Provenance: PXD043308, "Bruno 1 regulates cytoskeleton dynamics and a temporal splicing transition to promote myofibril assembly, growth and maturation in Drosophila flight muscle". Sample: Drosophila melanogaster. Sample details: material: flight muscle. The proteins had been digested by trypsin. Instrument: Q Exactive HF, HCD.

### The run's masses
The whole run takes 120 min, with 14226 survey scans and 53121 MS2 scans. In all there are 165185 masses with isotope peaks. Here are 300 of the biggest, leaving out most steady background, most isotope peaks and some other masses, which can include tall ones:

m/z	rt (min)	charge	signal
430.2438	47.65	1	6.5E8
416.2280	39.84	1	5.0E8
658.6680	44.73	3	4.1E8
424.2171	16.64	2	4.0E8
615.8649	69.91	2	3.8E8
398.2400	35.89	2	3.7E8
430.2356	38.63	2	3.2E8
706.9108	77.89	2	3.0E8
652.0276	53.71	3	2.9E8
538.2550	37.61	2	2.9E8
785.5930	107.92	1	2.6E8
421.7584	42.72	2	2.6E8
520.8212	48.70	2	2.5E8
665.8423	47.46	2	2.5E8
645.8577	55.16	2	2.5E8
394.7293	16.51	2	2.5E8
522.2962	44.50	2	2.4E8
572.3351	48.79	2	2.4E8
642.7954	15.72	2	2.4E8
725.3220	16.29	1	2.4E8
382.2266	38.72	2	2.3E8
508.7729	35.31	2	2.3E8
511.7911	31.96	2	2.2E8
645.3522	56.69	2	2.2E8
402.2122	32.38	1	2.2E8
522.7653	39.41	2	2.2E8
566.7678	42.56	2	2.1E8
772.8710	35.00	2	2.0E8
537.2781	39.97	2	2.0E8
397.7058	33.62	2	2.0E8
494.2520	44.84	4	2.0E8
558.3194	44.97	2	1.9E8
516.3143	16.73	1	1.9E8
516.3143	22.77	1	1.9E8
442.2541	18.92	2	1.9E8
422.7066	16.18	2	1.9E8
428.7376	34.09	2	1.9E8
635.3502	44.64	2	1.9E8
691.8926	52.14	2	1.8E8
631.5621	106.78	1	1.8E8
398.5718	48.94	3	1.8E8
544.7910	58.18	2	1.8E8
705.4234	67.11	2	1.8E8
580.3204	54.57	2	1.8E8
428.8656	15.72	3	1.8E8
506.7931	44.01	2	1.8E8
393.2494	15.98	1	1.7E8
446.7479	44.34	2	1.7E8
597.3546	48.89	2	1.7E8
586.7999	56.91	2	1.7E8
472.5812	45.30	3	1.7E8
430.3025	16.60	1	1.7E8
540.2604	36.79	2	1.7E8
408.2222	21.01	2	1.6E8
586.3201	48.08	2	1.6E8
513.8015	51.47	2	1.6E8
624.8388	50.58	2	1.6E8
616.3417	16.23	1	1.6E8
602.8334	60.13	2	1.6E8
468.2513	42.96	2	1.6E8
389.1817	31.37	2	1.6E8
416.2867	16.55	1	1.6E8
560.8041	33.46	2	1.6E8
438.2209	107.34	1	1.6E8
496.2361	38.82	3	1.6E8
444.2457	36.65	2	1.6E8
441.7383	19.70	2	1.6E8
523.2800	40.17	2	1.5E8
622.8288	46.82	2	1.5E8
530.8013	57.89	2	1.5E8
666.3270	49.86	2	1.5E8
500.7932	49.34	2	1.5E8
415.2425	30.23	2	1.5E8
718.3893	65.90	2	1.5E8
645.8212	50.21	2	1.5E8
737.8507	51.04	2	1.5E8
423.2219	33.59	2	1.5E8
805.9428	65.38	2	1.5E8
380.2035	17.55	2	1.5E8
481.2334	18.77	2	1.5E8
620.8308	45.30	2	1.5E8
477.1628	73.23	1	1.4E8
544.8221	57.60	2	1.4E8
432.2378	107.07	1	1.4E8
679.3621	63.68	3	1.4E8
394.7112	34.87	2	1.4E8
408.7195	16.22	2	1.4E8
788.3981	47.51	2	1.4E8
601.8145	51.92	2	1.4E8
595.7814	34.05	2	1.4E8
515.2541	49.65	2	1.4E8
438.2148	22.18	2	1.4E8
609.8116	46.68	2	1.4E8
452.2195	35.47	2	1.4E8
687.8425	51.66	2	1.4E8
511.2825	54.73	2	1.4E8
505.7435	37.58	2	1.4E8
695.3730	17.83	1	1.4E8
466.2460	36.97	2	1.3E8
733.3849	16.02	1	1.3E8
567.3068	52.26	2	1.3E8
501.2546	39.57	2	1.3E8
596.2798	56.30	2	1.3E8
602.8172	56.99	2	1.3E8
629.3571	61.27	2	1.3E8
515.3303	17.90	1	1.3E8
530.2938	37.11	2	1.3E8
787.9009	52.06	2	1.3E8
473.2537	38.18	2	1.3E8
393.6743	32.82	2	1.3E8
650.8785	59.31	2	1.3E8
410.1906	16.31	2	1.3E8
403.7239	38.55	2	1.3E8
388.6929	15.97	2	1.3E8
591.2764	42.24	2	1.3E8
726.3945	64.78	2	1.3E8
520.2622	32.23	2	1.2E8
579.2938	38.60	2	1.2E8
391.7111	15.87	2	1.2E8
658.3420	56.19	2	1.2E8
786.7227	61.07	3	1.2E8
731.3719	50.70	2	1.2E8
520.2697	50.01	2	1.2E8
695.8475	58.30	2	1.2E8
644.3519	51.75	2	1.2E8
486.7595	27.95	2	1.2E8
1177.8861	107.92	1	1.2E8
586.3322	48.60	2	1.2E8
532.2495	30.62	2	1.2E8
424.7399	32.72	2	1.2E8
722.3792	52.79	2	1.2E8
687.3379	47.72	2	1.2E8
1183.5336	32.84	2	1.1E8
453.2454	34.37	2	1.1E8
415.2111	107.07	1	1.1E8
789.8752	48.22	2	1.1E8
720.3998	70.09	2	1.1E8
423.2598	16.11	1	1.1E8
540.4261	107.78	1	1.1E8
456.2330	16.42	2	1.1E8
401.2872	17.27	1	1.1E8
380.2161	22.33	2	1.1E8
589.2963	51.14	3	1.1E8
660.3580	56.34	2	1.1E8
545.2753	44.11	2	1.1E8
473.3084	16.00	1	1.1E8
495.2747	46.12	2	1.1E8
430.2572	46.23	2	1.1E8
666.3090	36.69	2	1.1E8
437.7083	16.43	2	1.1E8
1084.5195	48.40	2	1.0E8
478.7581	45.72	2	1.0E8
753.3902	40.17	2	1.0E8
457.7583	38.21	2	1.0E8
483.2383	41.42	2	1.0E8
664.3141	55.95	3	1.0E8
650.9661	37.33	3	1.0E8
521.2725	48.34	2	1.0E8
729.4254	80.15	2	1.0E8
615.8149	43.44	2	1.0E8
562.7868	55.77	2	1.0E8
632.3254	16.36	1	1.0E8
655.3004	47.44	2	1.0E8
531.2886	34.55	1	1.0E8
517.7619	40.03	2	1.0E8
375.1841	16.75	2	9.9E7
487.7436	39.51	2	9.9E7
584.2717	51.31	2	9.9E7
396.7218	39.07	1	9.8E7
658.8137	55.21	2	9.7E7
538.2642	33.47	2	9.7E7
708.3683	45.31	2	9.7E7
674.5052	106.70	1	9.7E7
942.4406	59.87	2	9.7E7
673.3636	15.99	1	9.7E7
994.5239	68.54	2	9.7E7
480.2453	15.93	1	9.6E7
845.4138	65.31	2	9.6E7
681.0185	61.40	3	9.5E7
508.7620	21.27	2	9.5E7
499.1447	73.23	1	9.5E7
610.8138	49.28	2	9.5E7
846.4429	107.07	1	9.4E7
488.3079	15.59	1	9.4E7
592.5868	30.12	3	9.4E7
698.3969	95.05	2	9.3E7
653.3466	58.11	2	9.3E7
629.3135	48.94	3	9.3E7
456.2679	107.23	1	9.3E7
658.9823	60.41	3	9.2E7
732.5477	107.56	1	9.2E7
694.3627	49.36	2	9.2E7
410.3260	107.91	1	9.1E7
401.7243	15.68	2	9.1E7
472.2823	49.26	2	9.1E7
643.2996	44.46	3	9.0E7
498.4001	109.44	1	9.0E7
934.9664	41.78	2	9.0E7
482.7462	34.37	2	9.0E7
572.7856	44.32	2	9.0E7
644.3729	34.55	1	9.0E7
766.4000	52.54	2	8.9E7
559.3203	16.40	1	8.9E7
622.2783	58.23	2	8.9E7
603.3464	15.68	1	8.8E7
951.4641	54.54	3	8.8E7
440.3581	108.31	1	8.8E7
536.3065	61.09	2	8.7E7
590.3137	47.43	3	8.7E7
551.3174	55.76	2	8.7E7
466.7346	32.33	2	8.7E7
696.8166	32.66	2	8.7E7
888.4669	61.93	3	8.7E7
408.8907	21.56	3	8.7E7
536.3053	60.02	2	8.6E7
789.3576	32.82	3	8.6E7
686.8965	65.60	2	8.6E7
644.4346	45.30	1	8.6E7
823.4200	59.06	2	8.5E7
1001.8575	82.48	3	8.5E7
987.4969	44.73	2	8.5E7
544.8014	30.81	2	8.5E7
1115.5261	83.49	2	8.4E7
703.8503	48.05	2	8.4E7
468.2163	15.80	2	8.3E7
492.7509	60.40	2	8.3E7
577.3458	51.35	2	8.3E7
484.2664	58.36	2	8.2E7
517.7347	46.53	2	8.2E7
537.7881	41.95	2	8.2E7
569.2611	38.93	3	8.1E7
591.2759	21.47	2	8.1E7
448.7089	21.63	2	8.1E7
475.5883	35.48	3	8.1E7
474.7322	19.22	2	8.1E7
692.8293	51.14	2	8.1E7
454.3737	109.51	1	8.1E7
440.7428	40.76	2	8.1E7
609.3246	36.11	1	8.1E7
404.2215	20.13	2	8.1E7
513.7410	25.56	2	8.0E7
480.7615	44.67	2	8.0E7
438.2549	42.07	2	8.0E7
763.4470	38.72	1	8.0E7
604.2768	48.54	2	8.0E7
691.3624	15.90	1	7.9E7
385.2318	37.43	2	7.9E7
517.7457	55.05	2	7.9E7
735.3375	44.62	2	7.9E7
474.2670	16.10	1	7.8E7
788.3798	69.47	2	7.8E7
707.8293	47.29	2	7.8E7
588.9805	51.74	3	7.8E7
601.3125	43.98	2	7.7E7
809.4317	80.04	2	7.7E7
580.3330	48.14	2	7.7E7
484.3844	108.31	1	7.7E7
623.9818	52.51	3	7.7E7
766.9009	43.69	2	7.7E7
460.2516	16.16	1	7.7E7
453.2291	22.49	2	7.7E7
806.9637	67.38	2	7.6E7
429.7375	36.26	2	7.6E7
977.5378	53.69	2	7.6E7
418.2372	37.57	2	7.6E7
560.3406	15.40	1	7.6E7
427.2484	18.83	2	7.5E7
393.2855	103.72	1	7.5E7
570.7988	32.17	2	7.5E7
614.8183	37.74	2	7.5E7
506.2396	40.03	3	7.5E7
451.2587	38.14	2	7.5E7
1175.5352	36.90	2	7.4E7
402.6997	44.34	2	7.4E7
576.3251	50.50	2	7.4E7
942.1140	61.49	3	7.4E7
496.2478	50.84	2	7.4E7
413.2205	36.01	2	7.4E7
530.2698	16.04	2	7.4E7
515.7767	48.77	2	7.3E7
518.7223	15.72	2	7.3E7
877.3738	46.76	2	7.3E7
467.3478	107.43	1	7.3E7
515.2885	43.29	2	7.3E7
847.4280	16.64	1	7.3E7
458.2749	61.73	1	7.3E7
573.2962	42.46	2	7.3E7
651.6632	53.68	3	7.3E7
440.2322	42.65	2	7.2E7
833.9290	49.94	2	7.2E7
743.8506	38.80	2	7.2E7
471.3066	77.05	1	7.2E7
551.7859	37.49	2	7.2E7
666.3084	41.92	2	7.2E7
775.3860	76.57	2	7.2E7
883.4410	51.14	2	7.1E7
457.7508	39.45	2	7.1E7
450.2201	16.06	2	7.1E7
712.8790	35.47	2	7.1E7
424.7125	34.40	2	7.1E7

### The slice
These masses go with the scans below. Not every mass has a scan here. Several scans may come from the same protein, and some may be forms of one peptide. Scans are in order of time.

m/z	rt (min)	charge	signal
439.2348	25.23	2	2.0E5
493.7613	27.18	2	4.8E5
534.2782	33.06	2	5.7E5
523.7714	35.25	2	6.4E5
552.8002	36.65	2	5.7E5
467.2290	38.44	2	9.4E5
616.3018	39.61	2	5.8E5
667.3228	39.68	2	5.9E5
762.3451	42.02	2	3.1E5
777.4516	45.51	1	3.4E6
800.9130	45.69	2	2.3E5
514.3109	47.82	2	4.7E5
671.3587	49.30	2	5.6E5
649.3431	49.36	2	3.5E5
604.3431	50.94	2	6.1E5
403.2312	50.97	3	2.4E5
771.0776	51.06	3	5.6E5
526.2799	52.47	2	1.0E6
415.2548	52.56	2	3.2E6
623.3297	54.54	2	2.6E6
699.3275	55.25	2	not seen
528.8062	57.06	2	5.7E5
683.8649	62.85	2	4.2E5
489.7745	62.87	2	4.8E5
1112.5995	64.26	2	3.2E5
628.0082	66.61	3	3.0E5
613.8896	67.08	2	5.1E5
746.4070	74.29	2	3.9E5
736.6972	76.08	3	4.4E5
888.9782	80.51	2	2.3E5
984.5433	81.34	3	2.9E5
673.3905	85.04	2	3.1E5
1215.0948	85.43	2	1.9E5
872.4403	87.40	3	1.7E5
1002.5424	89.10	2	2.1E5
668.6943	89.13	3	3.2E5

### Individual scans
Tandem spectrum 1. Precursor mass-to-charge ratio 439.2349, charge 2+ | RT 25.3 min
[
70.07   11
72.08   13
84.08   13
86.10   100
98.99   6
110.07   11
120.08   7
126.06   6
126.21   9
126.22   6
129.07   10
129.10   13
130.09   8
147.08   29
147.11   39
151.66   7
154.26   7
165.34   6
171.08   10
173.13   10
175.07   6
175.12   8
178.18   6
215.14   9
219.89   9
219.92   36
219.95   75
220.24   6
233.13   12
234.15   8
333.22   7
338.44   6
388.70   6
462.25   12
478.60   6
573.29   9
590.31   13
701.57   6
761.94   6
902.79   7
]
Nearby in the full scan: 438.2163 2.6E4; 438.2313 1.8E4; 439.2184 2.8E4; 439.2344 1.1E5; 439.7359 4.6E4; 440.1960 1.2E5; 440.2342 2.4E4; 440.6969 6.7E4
Sequence: SSLQEVSK
Assignment confidence: 99%
Annotation:
imm. V: 72.08
imm. K-17: 84.08
imm. L/I: 86.10
y1-18: 129.10
y1-17: 130.09
a2: 147.08
y1: 147.11
b2: 175.07
y2: 234.15
y3: 333.22
y4: 462.25
y5-17: 573.29
y5: 590.31

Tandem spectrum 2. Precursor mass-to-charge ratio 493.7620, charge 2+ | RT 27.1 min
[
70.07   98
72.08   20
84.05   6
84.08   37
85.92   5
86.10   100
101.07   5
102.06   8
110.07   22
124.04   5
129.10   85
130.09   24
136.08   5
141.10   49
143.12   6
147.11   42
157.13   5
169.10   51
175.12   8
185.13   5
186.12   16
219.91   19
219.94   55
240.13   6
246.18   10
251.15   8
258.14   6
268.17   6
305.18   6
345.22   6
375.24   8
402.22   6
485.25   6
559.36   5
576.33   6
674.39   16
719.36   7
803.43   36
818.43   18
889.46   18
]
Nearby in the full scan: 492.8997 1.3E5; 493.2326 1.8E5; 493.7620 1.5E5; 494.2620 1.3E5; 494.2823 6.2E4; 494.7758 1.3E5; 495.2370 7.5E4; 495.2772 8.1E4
Sequence: PAVEQSEVK
Assignment confidence: 99%
Annotation:
imm. P: 70.07
imm. V: 72.08
imm. E-18: 84.05
imm. K-17: 84.08
imm. Q: 101.07
imm. E: 102.06
y1-18: 129.10
y1-17: 130.09
a2: 141.10
y1: 147.11
b2: 169.10
y2: 246.18
b3: 268.17
parent-17(2+): 485.25
y6: 719.36
y7: 818.43
y8: 889.46

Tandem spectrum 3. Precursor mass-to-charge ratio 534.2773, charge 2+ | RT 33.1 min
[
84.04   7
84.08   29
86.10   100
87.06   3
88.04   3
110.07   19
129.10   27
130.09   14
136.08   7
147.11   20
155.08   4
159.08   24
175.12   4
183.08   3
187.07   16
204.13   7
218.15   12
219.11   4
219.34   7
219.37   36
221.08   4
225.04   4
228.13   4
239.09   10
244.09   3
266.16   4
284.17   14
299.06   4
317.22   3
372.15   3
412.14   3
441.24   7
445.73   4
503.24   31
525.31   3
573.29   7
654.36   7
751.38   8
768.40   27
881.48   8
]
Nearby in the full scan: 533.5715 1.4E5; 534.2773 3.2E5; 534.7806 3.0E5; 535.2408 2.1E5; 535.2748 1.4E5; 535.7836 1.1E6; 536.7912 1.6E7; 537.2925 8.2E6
Sequence: DAINEQLHK
Assignment confidence: 99%
Annotation:
imm. E-18: 84.04
imm. K-17: 84.08
imm. L/I: 86.10
imm. N: 87.06
a1: 88.04
imm. H: 110.07
y1-18: 129.10
y1-17: 130.09
y1: 147.11
a2: 159.08
b2: 187.07
internal-IN: 228.13
internal-NE: 244.09
y2-18: 266.16
y2: 284.17
internal-NEQ: 372.15
y7(2+): 441.24
y4: 525.31
y5: 654.36
y6-17: 751.38
y6: 768.40
y7: 881.48

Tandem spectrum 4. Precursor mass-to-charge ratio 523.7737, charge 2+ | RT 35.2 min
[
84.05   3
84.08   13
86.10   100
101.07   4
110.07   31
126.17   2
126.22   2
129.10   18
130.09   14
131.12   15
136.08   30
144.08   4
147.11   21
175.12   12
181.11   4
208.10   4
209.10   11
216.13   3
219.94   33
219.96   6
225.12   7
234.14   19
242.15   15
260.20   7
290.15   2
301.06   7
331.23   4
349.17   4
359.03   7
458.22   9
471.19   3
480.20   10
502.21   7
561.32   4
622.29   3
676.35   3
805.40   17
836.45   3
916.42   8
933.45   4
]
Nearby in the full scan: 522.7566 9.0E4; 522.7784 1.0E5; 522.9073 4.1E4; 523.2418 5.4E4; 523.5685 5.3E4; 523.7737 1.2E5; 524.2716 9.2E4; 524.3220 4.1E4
Sequence: IQEDTEALK
Assignment confidence: 99%
Annotation:
imm. E-18: 84.05
imm. K-17: 84.08
imm. L/I: 86.10
imm. Q: 101.07
y1-18: 129.10
y1-17: 130.09
y1: 147.11
b2-17: 225.12
b2: 242.15
y2: 260.20
y3: 331.23
y8-18(2+): 458.22
y5: 561.32
y6: 676.35
y7: 805.40
y8-17: 916.42
y8: 933.45

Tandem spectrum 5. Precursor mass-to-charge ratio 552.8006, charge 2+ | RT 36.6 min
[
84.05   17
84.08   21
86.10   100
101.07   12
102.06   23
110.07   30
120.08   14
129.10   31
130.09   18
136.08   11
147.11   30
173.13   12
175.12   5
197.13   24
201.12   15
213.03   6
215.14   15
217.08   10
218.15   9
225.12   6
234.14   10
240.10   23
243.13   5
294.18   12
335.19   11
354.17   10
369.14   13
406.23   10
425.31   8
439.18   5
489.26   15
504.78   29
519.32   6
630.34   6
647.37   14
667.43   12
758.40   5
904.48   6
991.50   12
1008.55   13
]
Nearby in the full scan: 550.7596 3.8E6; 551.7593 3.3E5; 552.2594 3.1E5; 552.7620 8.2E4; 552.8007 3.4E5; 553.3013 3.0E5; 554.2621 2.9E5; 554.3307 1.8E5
Sequence: LSEQQLATSK
Assignment confidence: 99%
Annotation:
imm. E-18: 84.05
imm. K-17: 84.08
imm. L/I: 86.10
imm. Q: 101.07
imm. E: 102.06
y1-18: 129.10
y1-17: 130.09
y1: 147.11
a2: 173.13
b2: 201.12
internal-SE: 217.08
y2: 234.14
y3: 335.19
y4: 406.23
y5: 519.32
y6-17: 630.34
y6: 647.37
y7-17: 758.40
y8: 904.48
y9: 991.50

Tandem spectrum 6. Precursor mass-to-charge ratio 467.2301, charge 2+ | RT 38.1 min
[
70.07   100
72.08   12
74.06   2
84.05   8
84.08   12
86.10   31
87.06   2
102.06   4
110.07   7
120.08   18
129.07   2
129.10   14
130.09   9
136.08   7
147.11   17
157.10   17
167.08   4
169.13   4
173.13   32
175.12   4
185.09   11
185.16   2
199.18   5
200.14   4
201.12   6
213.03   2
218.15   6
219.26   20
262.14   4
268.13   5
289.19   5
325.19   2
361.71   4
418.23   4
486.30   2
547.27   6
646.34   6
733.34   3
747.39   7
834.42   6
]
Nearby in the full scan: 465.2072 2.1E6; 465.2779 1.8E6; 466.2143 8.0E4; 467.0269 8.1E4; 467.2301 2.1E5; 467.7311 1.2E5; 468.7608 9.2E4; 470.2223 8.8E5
Sequence: SLENDLDK
Assignment confidence: 90%
Annotation:
imm. E-18: 84.05
imm. K-17: 84.08
imm. L/I: 86.10
imm. N: 87.06
imm. E: 102.06
y1-18: 129.10
y1-17: 130.09
y1: 147.11
a2: 173.13
b2: 201.12
y2: 262.14
y6: 733.34

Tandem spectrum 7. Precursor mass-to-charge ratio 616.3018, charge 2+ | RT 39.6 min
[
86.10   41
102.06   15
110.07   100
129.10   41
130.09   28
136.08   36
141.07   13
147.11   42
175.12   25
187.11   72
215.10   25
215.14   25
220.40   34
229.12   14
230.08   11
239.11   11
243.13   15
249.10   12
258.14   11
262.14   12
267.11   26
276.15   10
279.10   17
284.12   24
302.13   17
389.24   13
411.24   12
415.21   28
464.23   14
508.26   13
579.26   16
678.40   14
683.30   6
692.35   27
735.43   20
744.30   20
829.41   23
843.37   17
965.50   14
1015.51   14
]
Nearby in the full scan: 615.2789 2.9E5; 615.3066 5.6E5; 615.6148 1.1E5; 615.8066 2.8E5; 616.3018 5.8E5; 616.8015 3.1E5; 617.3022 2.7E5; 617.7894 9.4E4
Sequence: HEAYDQVLEK
Assignment confidence: 99%
Annotation:
imm. L/I: 86.10
imm. E: 102.06
imm. H: 110.07
y1-18: 129.10
y1-17: 130.09
imm. Y: 136.08
y1: 147.11
internal-LE-28: 215.14
a2: 239.11
internal-LE: 243.13
b2-18: 249.10
y2-18: 258.14
b2: 267.11
y2: 276.15
internal-YD: 279.10
y3: 389.24
b6: 744.30
b7: 843.37
y8: 965.50

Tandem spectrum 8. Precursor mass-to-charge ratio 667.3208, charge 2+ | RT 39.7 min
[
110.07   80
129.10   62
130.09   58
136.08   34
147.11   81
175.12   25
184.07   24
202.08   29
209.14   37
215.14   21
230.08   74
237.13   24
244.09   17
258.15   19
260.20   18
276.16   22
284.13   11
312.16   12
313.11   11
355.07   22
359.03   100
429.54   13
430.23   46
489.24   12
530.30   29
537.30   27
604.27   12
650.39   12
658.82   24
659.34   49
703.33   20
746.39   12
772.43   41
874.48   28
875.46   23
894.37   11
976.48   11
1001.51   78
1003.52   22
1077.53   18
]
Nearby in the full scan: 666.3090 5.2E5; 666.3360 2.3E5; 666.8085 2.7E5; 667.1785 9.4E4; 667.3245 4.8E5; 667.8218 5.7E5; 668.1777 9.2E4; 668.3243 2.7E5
Sequence: NDTESHLNYLK
Assignment confidence: 99%
Annotation:
imm. H: 110.07
y1-18: 129.10
y1-17: 130.09
imm. Y: 136.08
y1: 147.11
a2: 202.08
b2: 230.08
y2: 260.20
b3-18: 313.11
y4: 537.30
y5: 650.39
parent-17(2+): 658.82
y7: 874.48
b8-17: 894.37
y8: 1003.52

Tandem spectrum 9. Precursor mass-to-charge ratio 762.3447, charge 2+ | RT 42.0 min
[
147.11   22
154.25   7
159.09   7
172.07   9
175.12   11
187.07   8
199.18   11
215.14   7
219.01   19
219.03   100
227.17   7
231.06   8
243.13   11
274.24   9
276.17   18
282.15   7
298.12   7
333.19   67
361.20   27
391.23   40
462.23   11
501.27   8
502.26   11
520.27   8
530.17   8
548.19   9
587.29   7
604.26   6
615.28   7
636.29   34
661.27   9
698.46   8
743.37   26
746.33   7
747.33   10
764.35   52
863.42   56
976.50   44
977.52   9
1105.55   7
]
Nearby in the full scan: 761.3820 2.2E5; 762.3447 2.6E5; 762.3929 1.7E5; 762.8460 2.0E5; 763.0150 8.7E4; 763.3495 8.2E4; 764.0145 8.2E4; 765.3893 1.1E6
Sequence: DDTSELVQSSGETR
Assignment confidence: 99%
Annotation:
y1: 175.12
b2: 231.06
y2: 276.17
y4: 462.23
b5-18: 530.17
b5: 548.19
y6: 636.29
b6: 661.27
y7-17: 747.33
y7: 764.35
y8: 863.42
y9: 976.50
y10: 1105.55

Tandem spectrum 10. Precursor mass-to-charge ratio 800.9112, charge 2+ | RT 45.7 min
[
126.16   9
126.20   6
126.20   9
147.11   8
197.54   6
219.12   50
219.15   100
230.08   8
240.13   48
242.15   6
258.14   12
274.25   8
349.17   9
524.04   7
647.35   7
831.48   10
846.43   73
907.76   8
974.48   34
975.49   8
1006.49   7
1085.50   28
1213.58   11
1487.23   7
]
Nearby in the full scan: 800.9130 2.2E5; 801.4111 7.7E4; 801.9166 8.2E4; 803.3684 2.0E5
Sequence: ASVLQQGAPGTEISDK
Assignment confidence: 90%
Annotation:
y1: 147.11
b3-18: 240.13
internal-LQ: 242.15
b3: 258.14
y3: 349.17
y8: 846.43
y10: 974.48
y11-17: 1085.50

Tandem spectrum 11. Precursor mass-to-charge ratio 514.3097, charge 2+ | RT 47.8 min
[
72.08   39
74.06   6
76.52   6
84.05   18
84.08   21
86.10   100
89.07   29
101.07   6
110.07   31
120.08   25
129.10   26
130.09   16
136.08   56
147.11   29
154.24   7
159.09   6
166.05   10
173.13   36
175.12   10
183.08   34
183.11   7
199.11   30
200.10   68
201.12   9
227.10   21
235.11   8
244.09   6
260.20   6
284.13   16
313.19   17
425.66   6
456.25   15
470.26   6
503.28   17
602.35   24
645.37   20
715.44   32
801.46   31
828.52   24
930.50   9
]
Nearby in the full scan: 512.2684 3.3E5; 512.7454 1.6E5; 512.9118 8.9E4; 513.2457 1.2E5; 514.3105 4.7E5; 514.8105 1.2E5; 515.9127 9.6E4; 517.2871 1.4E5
Sequence: AQILVDQIK
Assignment confidence: 99%
Annotation:
imm. V: 72.08
imm. Q-17: 84.05
imm. K-17: 84.08
imm. L/I: 86.10
imm. Q: 101.07
y1-18: 129.10
y1-17: 130.09
y1: 147.11
b2-17: 183.08
b2: 200.10
internal-DQ: 244.09
y2: 260.20
b3: 313.19
internal-LVDQ: 456.25
y4: 503.28
y5: 602.35
y6: 715.44
y7: 828.52

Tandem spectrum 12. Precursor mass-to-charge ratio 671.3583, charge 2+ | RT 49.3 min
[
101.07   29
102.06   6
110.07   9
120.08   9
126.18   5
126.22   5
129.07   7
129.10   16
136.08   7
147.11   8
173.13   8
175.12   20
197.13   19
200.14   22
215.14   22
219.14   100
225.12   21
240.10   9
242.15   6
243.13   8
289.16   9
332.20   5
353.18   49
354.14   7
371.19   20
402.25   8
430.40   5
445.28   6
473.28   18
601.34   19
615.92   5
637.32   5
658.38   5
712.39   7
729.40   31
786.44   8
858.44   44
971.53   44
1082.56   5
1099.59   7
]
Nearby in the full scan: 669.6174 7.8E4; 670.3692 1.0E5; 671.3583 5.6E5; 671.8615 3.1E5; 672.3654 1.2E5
Sequence: ELQLEQQALNR
Assignment confidence: 99%
Annotation:
imm. Q: 101.07
a1: 102.06
y1: 175.12
a2: 215.14
b2-18: 225.12
internal-LQ: 242.15
b2: 243.13
y2: 289.16
b3-18: 353.18
b3: 371.19
y3: 402.25
y4: 473.28
y5: 601.34
y6: 729.40
y7: 858.44
y8: 971.53
y9-17: 1082.56
y9: 1099.59

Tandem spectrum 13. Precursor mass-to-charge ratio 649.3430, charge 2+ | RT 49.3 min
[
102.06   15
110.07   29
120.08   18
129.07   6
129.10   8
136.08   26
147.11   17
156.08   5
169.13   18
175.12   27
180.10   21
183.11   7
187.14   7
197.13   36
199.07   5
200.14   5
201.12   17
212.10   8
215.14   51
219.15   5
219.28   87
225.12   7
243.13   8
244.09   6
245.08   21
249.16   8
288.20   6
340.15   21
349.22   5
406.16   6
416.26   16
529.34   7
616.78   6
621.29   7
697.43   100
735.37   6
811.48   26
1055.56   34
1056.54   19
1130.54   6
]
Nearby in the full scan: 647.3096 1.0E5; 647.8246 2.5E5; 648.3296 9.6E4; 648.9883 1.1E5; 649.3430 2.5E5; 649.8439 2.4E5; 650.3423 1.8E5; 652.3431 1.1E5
Sequence: EIDENPAIQLR
Assignment confidence: 99%
Annotation:
a1: 102.06
y1: 175.12
internal-NP: 212.10
a2: 215.14
b2-18: 225.12
b2: 243.13
internal-EN: 244.09
internal-DE: 245.08
y2: 288.20
b3-18: 340.15
y6(2+): 349.22
y3: 416.26
y4: 529.34
y6: 697.43
y7: 811.48
y9: 1055.56

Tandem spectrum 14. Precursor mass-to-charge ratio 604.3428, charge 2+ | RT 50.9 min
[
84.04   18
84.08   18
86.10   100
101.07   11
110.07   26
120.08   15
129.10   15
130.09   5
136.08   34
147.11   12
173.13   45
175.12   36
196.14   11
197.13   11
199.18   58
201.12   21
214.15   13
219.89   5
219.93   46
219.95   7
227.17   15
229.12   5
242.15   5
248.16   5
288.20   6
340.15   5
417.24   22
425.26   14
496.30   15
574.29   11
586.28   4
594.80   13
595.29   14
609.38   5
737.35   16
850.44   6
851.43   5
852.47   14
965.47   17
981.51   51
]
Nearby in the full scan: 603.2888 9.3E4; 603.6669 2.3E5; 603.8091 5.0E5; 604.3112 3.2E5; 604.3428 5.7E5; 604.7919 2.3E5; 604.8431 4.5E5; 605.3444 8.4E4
Sequence: LIEDQLAHLR
Assignment confidence: 99%
Annotation:
imm. E-18: 84.04
imm. L/I: 86.10
imm. Q: 101.07
imm. H: 110.07
y1: 175.12
a2: 199.18
internal-QL-28: 214.15
b2: 227.17
internal-QL: 242.15
y2: 288.20
y3: 425.26
y4: 496.30
y5: 609.38
y7: 852.47
y8: 981.51

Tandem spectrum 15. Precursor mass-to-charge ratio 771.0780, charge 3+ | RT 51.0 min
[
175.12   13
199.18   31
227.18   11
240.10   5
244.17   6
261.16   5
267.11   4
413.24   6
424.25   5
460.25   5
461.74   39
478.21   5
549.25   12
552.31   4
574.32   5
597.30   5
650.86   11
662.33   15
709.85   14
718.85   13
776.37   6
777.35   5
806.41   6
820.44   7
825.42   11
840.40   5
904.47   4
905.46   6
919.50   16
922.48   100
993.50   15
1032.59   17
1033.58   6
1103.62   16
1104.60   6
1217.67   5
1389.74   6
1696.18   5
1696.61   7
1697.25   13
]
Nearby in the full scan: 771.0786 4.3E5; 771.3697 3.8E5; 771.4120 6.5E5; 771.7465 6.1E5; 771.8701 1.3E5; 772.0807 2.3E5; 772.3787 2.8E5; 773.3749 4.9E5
Sequence: ILEQAQHVLANTAPGGHEAINK
Assignment confidence: 99%
Annotation:
a2: 199.18
b2: 227.18
y2: 261.16
internal-HE: 267.11
b8(2+): 460.25
y9(2+): 461.74
internal-PGGHE: 478.21
b10(2+): 552.31
y5: 574.32
b12-18(2+): 650.86
y16-17(2+): 806.41
b7: 820.44
y8: 825.42
y9-18: 904.47
y9-17: 905.46
b8: 919.50
y9: 922.48
y10: 993.50
b9: 1032.59
b10: 1103.62
b11: 1217.67
b13: 1389.74

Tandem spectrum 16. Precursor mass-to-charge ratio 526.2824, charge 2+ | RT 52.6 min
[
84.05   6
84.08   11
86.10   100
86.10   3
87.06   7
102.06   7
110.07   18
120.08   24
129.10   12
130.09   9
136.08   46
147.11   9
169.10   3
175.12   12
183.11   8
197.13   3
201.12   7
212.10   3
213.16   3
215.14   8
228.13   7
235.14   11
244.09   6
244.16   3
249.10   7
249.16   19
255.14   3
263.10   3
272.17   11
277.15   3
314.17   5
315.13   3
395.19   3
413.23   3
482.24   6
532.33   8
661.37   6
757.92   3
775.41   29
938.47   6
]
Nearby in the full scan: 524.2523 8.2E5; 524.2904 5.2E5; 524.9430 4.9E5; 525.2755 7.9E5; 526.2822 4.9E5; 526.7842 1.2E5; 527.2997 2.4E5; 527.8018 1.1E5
Sequence: IYNEFIPR
Assignment confidence: 99%
Annotation:
imm. E-18: 84.05
imm. L/I: 86.10
imm. N: 87.06
imm. E: 102.06
imm. F: 120.08
imm. Y: 136.08
y1: 175.12
internal-NE: 244.09
a2: 249.16
y2-17: 255.14
y2: 272.17
b2: 277.15
y4: 532.33
y5: 661.37
y6: 775.41
y7: 938.47

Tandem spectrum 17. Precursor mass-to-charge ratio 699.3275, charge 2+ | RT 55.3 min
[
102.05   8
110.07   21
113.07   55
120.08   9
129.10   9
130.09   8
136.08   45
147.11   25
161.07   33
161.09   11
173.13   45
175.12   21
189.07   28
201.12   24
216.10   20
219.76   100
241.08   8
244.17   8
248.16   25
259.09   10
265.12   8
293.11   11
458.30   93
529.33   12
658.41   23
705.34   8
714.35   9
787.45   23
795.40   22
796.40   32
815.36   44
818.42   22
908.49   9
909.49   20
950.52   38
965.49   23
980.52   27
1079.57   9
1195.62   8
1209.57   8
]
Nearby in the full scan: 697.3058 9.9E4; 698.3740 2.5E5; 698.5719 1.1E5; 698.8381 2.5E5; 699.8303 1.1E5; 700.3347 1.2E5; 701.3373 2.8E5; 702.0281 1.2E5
Sequence: TSDEFLNDLSEK
Assignment confidence: 90%
Annotation:
imm. E: 102.05
imm. F: 120.08
y1-18: 129.10
y1-17: 130.09
y1: 147.11
a2: 161.09
y6: 705.34
y7: 818.42
y8: 965.49
y10: 1209.57
Probably co-isolated: GMEEYESLPLTK [z=2] - b2 189.07, y2 248.16, y4 458.30, y6 658.41, y7 787.45, y8 950.52

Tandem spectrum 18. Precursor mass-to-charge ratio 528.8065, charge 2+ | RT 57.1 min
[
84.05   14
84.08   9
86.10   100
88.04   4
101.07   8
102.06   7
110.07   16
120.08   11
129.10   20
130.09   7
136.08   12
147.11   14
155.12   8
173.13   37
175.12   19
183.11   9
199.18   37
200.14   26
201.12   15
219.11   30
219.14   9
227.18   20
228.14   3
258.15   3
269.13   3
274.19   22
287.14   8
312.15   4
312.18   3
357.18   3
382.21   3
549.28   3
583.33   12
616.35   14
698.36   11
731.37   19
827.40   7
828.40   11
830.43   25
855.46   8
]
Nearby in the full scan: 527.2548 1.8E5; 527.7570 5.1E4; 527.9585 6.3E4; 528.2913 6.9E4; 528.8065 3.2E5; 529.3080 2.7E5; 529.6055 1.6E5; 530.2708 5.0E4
Sequence: LLVDLNDVR
Assignment confidence: 99%
Annotation:
imm. L/I: 86.10
imm. D: 88.04
y1: 175.12
a2: 199.18
internal-LN-28: 200.14
b2: 227.18
internal-LN: 228.14
y2: 274.19
y6-18(2+): 357.18
y5: 616.35
y6: 731.37
y7: 830.43

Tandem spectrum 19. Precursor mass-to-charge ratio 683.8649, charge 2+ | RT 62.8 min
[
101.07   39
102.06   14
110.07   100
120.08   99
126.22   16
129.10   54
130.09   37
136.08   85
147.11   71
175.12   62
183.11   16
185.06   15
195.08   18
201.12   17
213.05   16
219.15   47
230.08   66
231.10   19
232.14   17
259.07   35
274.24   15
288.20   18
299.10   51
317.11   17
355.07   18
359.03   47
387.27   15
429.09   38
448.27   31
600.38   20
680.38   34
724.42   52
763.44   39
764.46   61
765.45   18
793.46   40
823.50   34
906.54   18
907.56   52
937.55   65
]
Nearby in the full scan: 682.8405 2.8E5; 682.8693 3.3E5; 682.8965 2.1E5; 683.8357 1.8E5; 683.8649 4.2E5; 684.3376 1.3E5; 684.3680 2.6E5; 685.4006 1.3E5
Sequence: DNSLNVYLTSIK
Assignment confidence: 99%
Annotation:
y1-18: 129.10
y1-17: 130.09
imm. Y: 136.08
y1: 147.11
b2-17: 213.05
b2: 230.08
b3-18: 299.10
b3: 317.11
y4: 448.27
y6: 724.42
y7: 823.50
y8: 937.55

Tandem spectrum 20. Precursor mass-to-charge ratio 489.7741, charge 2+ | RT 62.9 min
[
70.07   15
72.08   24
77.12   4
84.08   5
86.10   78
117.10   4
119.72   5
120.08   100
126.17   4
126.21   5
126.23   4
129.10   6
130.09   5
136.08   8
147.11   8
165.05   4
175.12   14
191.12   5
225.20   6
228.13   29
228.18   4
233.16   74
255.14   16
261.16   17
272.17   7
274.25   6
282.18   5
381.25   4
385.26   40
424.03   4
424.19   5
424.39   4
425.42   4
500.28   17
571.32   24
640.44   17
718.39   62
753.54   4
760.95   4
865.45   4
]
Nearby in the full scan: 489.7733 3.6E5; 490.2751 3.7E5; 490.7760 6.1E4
Sequence: LFFADLPR
Assignment confidence: 99%
Annotation:
imm. P: 70.07
imm. L/I: 86.10
imm. F: 120.08
y1: 175.12
a2: 233.16
y2-17: 255.14
b2: 261.16
y2: 272.17
y3: 385.26
y4: 500.28
y5: 571.32
y6: 718.39
y7: 865.45

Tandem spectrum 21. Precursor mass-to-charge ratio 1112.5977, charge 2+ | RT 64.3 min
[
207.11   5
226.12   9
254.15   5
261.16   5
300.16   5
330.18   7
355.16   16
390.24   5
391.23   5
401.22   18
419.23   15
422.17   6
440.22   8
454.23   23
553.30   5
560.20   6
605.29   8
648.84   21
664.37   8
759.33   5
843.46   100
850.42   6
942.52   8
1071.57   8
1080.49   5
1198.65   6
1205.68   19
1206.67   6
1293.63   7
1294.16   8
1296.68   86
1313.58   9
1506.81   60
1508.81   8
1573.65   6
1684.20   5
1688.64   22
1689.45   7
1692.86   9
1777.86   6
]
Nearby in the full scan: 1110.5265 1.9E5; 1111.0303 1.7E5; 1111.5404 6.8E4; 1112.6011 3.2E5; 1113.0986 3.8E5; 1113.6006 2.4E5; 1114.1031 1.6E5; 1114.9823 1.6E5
Sequence: LFSAIGEPIPQEVPQEVTAAK
Assignment confidence: 90%
Annotation:
internal-PQ: 226.12
b2: 261.16
internal-IGE: 300.16
b3-18: 330.18
internal-PQE: 355.16
y4: 390.24
a4: 391.23
b4-18: 401.22
b4: 419.23
internal-PQEV: 454.23
y12(2+): 648.84
y8: 843.46
y9: 942.52
y10: 1071.57
y12: 1296.68
y14: 1506.81
y16: 1692.86

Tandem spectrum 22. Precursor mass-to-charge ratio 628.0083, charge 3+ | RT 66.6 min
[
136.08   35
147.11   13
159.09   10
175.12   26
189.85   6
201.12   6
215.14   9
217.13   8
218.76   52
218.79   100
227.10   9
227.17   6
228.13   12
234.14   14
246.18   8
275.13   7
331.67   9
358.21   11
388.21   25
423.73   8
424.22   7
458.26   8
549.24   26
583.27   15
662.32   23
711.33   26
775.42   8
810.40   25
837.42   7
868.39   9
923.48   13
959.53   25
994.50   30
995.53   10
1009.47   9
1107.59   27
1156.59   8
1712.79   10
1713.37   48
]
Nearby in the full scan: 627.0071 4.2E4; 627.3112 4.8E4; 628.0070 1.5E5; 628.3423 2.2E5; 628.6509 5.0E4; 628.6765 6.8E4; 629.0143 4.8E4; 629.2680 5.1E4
Sequence: LPEGQHLLALVQDAYSK
Assignment confidence: 99%
Annotation:
imm. Y: 136.08
y1: 147.11
internal-PE: 227.10
internal-LL: 227.17
internal-VQ: 228.13
y2: 234.14
b6(2+): 331.67
b7(2+): 388.21
internal-PEGQH: 549.24
y5: 583.27
b6: 662.32
y6: 711.33
y7: 810.40
y8: 923.48
b9: 959.53
y10: 1107.59

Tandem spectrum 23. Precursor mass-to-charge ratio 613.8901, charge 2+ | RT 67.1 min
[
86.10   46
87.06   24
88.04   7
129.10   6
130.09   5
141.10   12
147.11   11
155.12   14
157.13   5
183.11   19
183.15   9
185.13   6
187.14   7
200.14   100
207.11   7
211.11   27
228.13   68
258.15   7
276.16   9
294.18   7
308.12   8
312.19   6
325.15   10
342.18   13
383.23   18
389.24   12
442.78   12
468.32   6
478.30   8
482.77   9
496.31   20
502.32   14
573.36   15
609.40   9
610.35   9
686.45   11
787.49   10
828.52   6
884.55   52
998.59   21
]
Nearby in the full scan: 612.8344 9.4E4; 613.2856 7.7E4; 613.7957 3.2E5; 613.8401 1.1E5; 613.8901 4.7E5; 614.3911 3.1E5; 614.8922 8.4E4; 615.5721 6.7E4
Sequence: LATIQDVILLK
Assignment confidence: 90%
Annotation:
imm. L/I: 86.10
imm. D: 88.04
y1-18: 129.10
y1-17: 130.09
y1: 147.11
a2: 157.13
b2: 185.13
y7: 828.52

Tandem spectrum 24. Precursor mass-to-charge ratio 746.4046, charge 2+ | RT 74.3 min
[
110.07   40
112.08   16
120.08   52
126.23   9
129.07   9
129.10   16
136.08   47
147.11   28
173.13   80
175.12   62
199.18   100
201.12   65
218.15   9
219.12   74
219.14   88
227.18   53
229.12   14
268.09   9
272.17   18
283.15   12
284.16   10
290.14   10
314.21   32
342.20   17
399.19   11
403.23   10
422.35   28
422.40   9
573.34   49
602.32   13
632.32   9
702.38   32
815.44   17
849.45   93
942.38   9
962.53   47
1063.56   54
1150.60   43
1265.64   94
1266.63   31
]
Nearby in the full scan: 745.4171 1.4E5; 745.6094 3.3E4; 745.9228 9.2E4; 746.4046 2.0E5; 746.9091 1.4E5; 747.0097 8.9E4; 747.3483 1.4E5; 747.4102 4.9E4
Sequence: ILDSTLFEGLIDR
Assignment confidence: 99%
Annotation:
imm. F: 120.08
y1: 175.12
a2: 199.18
internal-LD-28: 201.12
b2: 227.18
internal-LD: 229.12
y2: 290.14
a3: 314.21
b3: 342.20
y3: 403.23
y5: 573.34
y6: 702.38
y7: 849.45
y8: 962.53
y9: 1063.56
y10: 1150.60
y11: 1265.64

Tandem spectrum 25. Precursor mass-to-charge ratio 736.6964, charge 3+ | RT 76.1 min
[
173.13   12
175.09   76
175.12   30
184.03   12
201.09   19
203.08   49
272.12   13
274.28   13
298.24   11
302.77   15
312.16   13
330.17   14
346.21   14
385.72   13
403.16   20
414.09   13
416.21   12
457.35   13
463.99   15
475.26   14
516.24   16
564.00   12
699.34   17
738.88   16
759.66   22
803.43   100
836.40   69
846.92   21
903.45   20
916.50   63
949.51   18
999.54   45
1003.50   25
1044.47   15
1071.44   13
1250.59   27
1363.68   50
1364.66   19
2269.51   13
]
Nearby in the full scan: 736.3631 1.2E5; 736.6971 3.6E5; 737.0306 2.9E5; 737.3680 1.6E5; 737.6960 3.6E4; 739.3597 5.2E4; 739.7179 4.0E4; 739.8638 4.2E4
Sequence: MAAELSEILDWLHSHEGAAK
Assignment confidence: 99%
Annotation:
a2: 175.09
internal-AE: 201.09
b2: 203.08
internal-AAE: 272.12
internal-ELS-18: 312.16
internal-ELS: 330.17
y4: 346.21
b4: 403.16
y5: 475.26
b5: 516.24
y7: 699.34
y13(2+): 738.88
y8: 836.40
y15(2+): 846.92
y16(2+): 903.45
y18(2+): 1003.50
y11: 1250.59
y12: 1363.68

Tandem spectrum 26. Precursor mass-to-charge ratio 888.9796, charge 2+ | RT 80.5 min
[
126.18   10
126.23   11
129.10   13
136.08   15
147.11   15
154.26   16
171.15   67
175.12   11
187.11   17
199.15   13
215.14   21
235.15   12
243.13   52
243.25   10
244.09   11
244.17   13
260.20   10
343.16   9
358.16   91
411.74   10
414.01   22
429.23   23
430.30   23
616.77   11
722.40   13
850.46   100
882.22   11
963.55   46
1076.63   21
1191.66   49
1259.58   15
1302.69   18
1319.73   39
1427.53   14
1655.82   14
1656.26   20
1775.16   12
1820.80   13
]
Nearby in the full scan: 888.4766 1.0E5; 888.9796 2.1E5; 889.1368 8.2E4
Sequence: IEDVQDLLGAYEGILK as its M+1 isotope
Assignment confidence: 99%
Annotation:
y1-18: 129.10
imm. Y: 136.08
y1: 147.11
a2: 215.14
b2: 243.13
internal-QD: 244.09
y2: 260.20
internal-DVQ: 343.16
b3: 358.16
y4: 430.30
y6: 722.40
y8: 850.46
y9: 963.55
y10: 1076.63
y11: 1191.66
y12-17: 1302.69
y12: 1319.73

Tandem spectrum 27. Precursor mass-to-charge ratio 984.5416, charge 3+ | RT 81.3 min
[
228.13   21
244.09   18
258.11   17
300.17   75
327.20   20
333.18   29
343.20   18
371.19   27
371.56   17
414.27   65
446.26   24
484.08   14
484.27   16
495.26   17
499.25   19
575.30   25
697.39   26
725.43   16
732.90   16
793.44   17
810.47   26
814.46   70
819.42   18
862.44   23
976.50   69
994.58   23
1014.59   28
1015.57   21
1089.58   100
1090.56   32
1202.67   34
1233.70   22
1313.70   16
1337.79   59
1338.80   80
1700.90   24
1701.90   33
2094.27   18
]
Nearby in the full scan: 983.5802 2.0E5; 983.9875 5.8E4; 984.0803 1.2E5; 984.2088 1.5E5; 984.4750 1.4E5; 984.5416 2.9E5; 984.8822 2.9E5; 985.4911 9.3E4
Sequence: QVVIQELLAQQPTATQLLNSTVELGEK as its M+1 isotope
Assignment confidence: 95%
Annotation:
b2: 228.13
internal-QE: 258.11
b3: 327.20
y3: 333.18
internal-TQL: 343.20
internal-IQE: 371.19
y4: 446.26
internal-IQEL: 484.27
internal-PTATQ: 499.25
y5: 575.30
b6: 697.39
b7-17: 793.44
b7: 810.47
y8: 862.44
y9: 976.50
b9: 994.58
y10: 1089.58
y11: 1202.67
b11-17: 1233.70
y12-17: 1313.70
y16: 1700.90
y16 isotope: 1701.90

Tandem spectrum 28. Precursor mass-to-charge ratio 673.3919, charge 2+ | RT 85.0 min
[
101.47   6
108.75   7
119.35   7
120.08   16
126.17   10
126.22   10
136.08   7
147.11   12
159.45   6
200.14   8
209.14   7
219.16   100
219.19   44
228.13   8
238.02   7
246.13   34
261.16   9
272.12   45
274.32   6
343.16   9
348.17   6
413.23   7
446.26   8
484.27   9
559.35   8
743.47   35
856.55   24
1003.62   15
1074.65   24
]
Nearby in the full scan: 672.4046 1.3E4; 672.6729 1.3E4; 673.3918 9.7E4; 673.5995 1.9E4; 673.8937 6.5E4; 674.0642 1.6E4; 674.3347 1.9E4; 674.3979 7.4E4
Sequence: DGVAFLALIDAIK
Assignment confidence: 99%
Annotation:
imm. F: 120.08
y1: 147.11
internal-GVA: 228.13
b3: 272.12
b4: 343.16
y4: 446.26
y5: 559.35
y7: 743.47
y8: 856.55
y9: 1003.62
y10: 1074.65

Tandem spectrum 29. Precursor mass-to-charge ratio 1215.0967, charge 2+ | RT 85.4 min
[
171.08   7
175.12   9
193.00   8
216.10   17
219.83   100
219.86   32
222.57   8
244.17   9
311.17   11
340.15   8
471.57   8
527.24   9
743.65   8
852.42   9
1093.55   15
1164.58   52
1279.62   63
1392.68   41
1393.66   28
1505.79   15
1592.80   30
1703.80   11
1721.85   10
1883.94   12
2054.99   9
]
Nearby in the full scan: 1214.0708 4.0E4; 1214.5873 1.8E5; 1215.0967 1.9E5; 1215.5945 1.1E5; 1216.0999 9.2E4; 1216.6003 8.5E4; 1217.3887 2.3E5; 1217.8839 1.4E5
Sequence: NTIESYQSLIDAGNEFATWLR as its M+1 isotope
Assignment confidence: 90%
Annotation:
y1: 175.12
b2: 216.10
b3-18: 311.17
b5-18: 527.24
y15-17(2+): 852.42
y9: 1093.55
y10: 1164.58
y11: 1279.62
b13: 1392.68
y13: 1505.79
y14: 1592.80
y15-17: 1703.80
y16: 1883.94

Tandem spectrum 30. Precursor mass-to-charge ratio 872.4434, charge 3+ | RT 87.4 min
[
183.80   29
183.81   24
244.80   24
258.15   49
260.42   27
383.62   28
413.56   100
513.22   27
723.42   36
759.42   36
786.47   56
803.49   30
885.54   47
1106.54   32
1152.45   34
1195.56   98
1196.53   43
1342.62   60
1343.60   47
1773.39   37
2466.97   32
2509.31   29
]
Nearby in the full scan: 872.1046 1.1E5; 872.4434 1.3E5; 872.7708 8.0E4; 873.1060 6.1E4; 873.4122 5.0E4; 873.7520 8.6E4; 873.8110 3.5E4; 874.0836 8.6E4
Sequence: FDYLRDEAN(deam)AFMQQVEGVLIQK
Assignment confidence: 30%
Close rivals: FDYLRDEANAFMQQVEGVLIQK as its M+1 isotope [25%]
Annotation, taking the likeliest candidate:
y2-17: 258.15
y7: 786.47
y8: 885.54
b10: 1196.53
b11: 1343.60

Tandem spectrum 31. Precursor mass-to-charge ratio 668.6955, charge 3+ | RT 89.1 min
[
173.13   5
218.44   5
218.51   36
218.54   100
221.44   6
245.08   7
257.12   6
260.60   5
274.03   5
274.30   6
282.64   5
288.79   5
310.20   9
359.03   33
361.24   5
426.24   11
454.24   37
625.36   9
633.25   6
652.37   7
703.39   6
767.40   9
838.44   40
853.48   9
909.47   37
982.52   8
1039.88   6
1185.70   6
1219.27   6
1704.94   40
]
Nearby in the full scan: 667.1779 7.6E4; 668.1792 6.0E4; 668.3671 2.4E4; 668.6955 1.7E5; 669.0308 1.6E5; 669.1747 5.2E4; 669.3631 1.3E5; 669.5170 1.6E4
Sequence: AALQQILDEIAADYQTLK
Assignment confidence: 90%
Annotation:
y3: 361.24
b6: 625.36
y5: 652.37
y6: 767.40
y7: 838.44
b8: 853.48
y8: 909.47
b9: 982.52

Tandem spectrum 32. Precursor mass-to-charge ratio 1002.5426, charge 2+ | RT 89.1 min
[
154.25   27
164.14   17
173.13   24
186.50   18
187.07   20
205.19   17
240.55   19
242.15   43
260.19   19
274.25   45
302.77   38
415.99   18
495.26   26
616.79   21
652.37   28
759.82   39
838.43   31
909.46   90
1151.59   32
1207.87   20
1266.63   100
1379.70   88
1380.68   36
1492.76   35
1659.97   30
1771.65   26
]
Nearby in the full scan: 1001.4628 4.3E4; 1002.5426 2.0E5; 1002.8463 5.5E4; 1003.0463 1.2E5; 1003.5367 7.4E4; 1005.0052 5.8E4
The same neutral mass as scan 31, at another charge and at about the same time. The peaks in common include that scan's y5, y7 and y8.
Sequence: AALQQILDEIAADYQTLK
Assignment confidence: 90%
Annotation:
internal-AD: 187.07
internal-LQ: 242.15
y2: 260.19
b5-17: 495.26
y5: 652.37
y7: 838.43
y8: 909.46
y10: 1151.59
y11: 1266.63
y12: 1379.70
y13: 1492.76

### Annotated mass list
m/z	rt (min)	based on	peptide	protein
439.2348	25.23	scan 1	SSLQEVSK	Msp300
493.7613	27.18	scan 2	PAVEQSEVK	Msp300
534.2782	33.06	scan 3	DAINEQLHK	Msp300
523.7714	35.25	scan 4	IQEDTEALK	Msp300
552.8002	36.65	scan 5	LSEQQLATSK	a variant or close relative of Msp300
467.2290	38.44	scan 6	SLENDLDK	Msp300
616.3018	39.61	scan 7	HEAYDQVLEK	Msp300
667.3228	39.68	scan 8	NDTESHLNYLK	Msp300
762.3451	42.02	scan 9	DDTSELVQSSGETR	Msp300
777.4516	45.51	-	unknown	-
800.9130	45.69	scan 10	ASVLQQGAPGTEISDK	Msp300
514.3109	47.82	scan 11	AQILVDQIK	Msp300
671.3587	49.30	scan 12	ELQLEQQALNR	Msp300
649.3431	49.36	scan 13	EIDENPAIQLR	Msp300
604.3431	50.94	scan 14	LIEDQLAHLR	Msp300
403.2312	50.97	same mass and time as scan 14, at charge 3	LIEDQLAHLR	Msp300
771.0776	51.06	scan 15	ILEQAQHVLANTAPGGHEAINK	Msp300
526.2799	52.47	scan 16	IYNEFIPR	a variant or close relative of Msp300
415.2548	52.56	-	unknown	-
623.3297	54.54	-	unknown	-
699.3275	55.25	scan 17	TSDEFLNDLSEK	Msp300
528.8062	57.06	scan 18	LLVDLNDVR	Msp300
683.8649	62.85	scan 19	DNSLNVYLTSIK	Msp300
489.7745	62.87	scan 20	LFFADLPR	Msp300
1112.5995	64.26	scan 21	LFSAIGEPIPQEVPQEVTAAK	Msp300
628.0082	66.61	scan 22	LPEGQHLLALVQDAYSK	Msp300
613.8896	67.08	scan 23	LATIQDVILLK	Msp300
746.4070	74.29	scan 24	ILDSTLFEGLIDR	Msp300
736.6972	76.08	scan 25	MAAELSEILDWLHSHEGAAK	Msp300
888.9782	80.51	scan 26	IEDVQDLLGAYEGILK as its M+1 isotope	Msp300
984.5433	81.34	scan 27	QVVIQELLAQQPTATQLLNSTVELGEK as its M+1 isotope	Msp300
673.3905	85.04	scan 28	DGVAFLALIDAIK	Msp300
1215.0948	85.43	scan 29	NTIESYQSLIDAGNEFATWLR as its M+1 isotope	Msp300
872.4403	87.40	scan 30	FDYLRDEAN(deam)AFMQQVEGVLIQK (only a guess)	Msp300, if the peptide is right
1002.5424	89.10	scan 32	AALQQILDEIAADYQTLK	Msp300
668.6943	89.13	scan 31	AALQQILDEIAADYQTLK	Msp300

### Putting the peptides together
- Scans 1, 2, 3, 4, 5, 6, 7, 8, 9, 10, 11, 12, 13, 14, 15, 16, 17, 18, 19, 20, 21, 22, 23, 24, 25, 26, 27, 28, 29, 31 and 32: 30 peptides of Muscle-specific protein 300 kDa (Msp300, M9MRD1) or of its close relatives. Scan 30 may belong here too.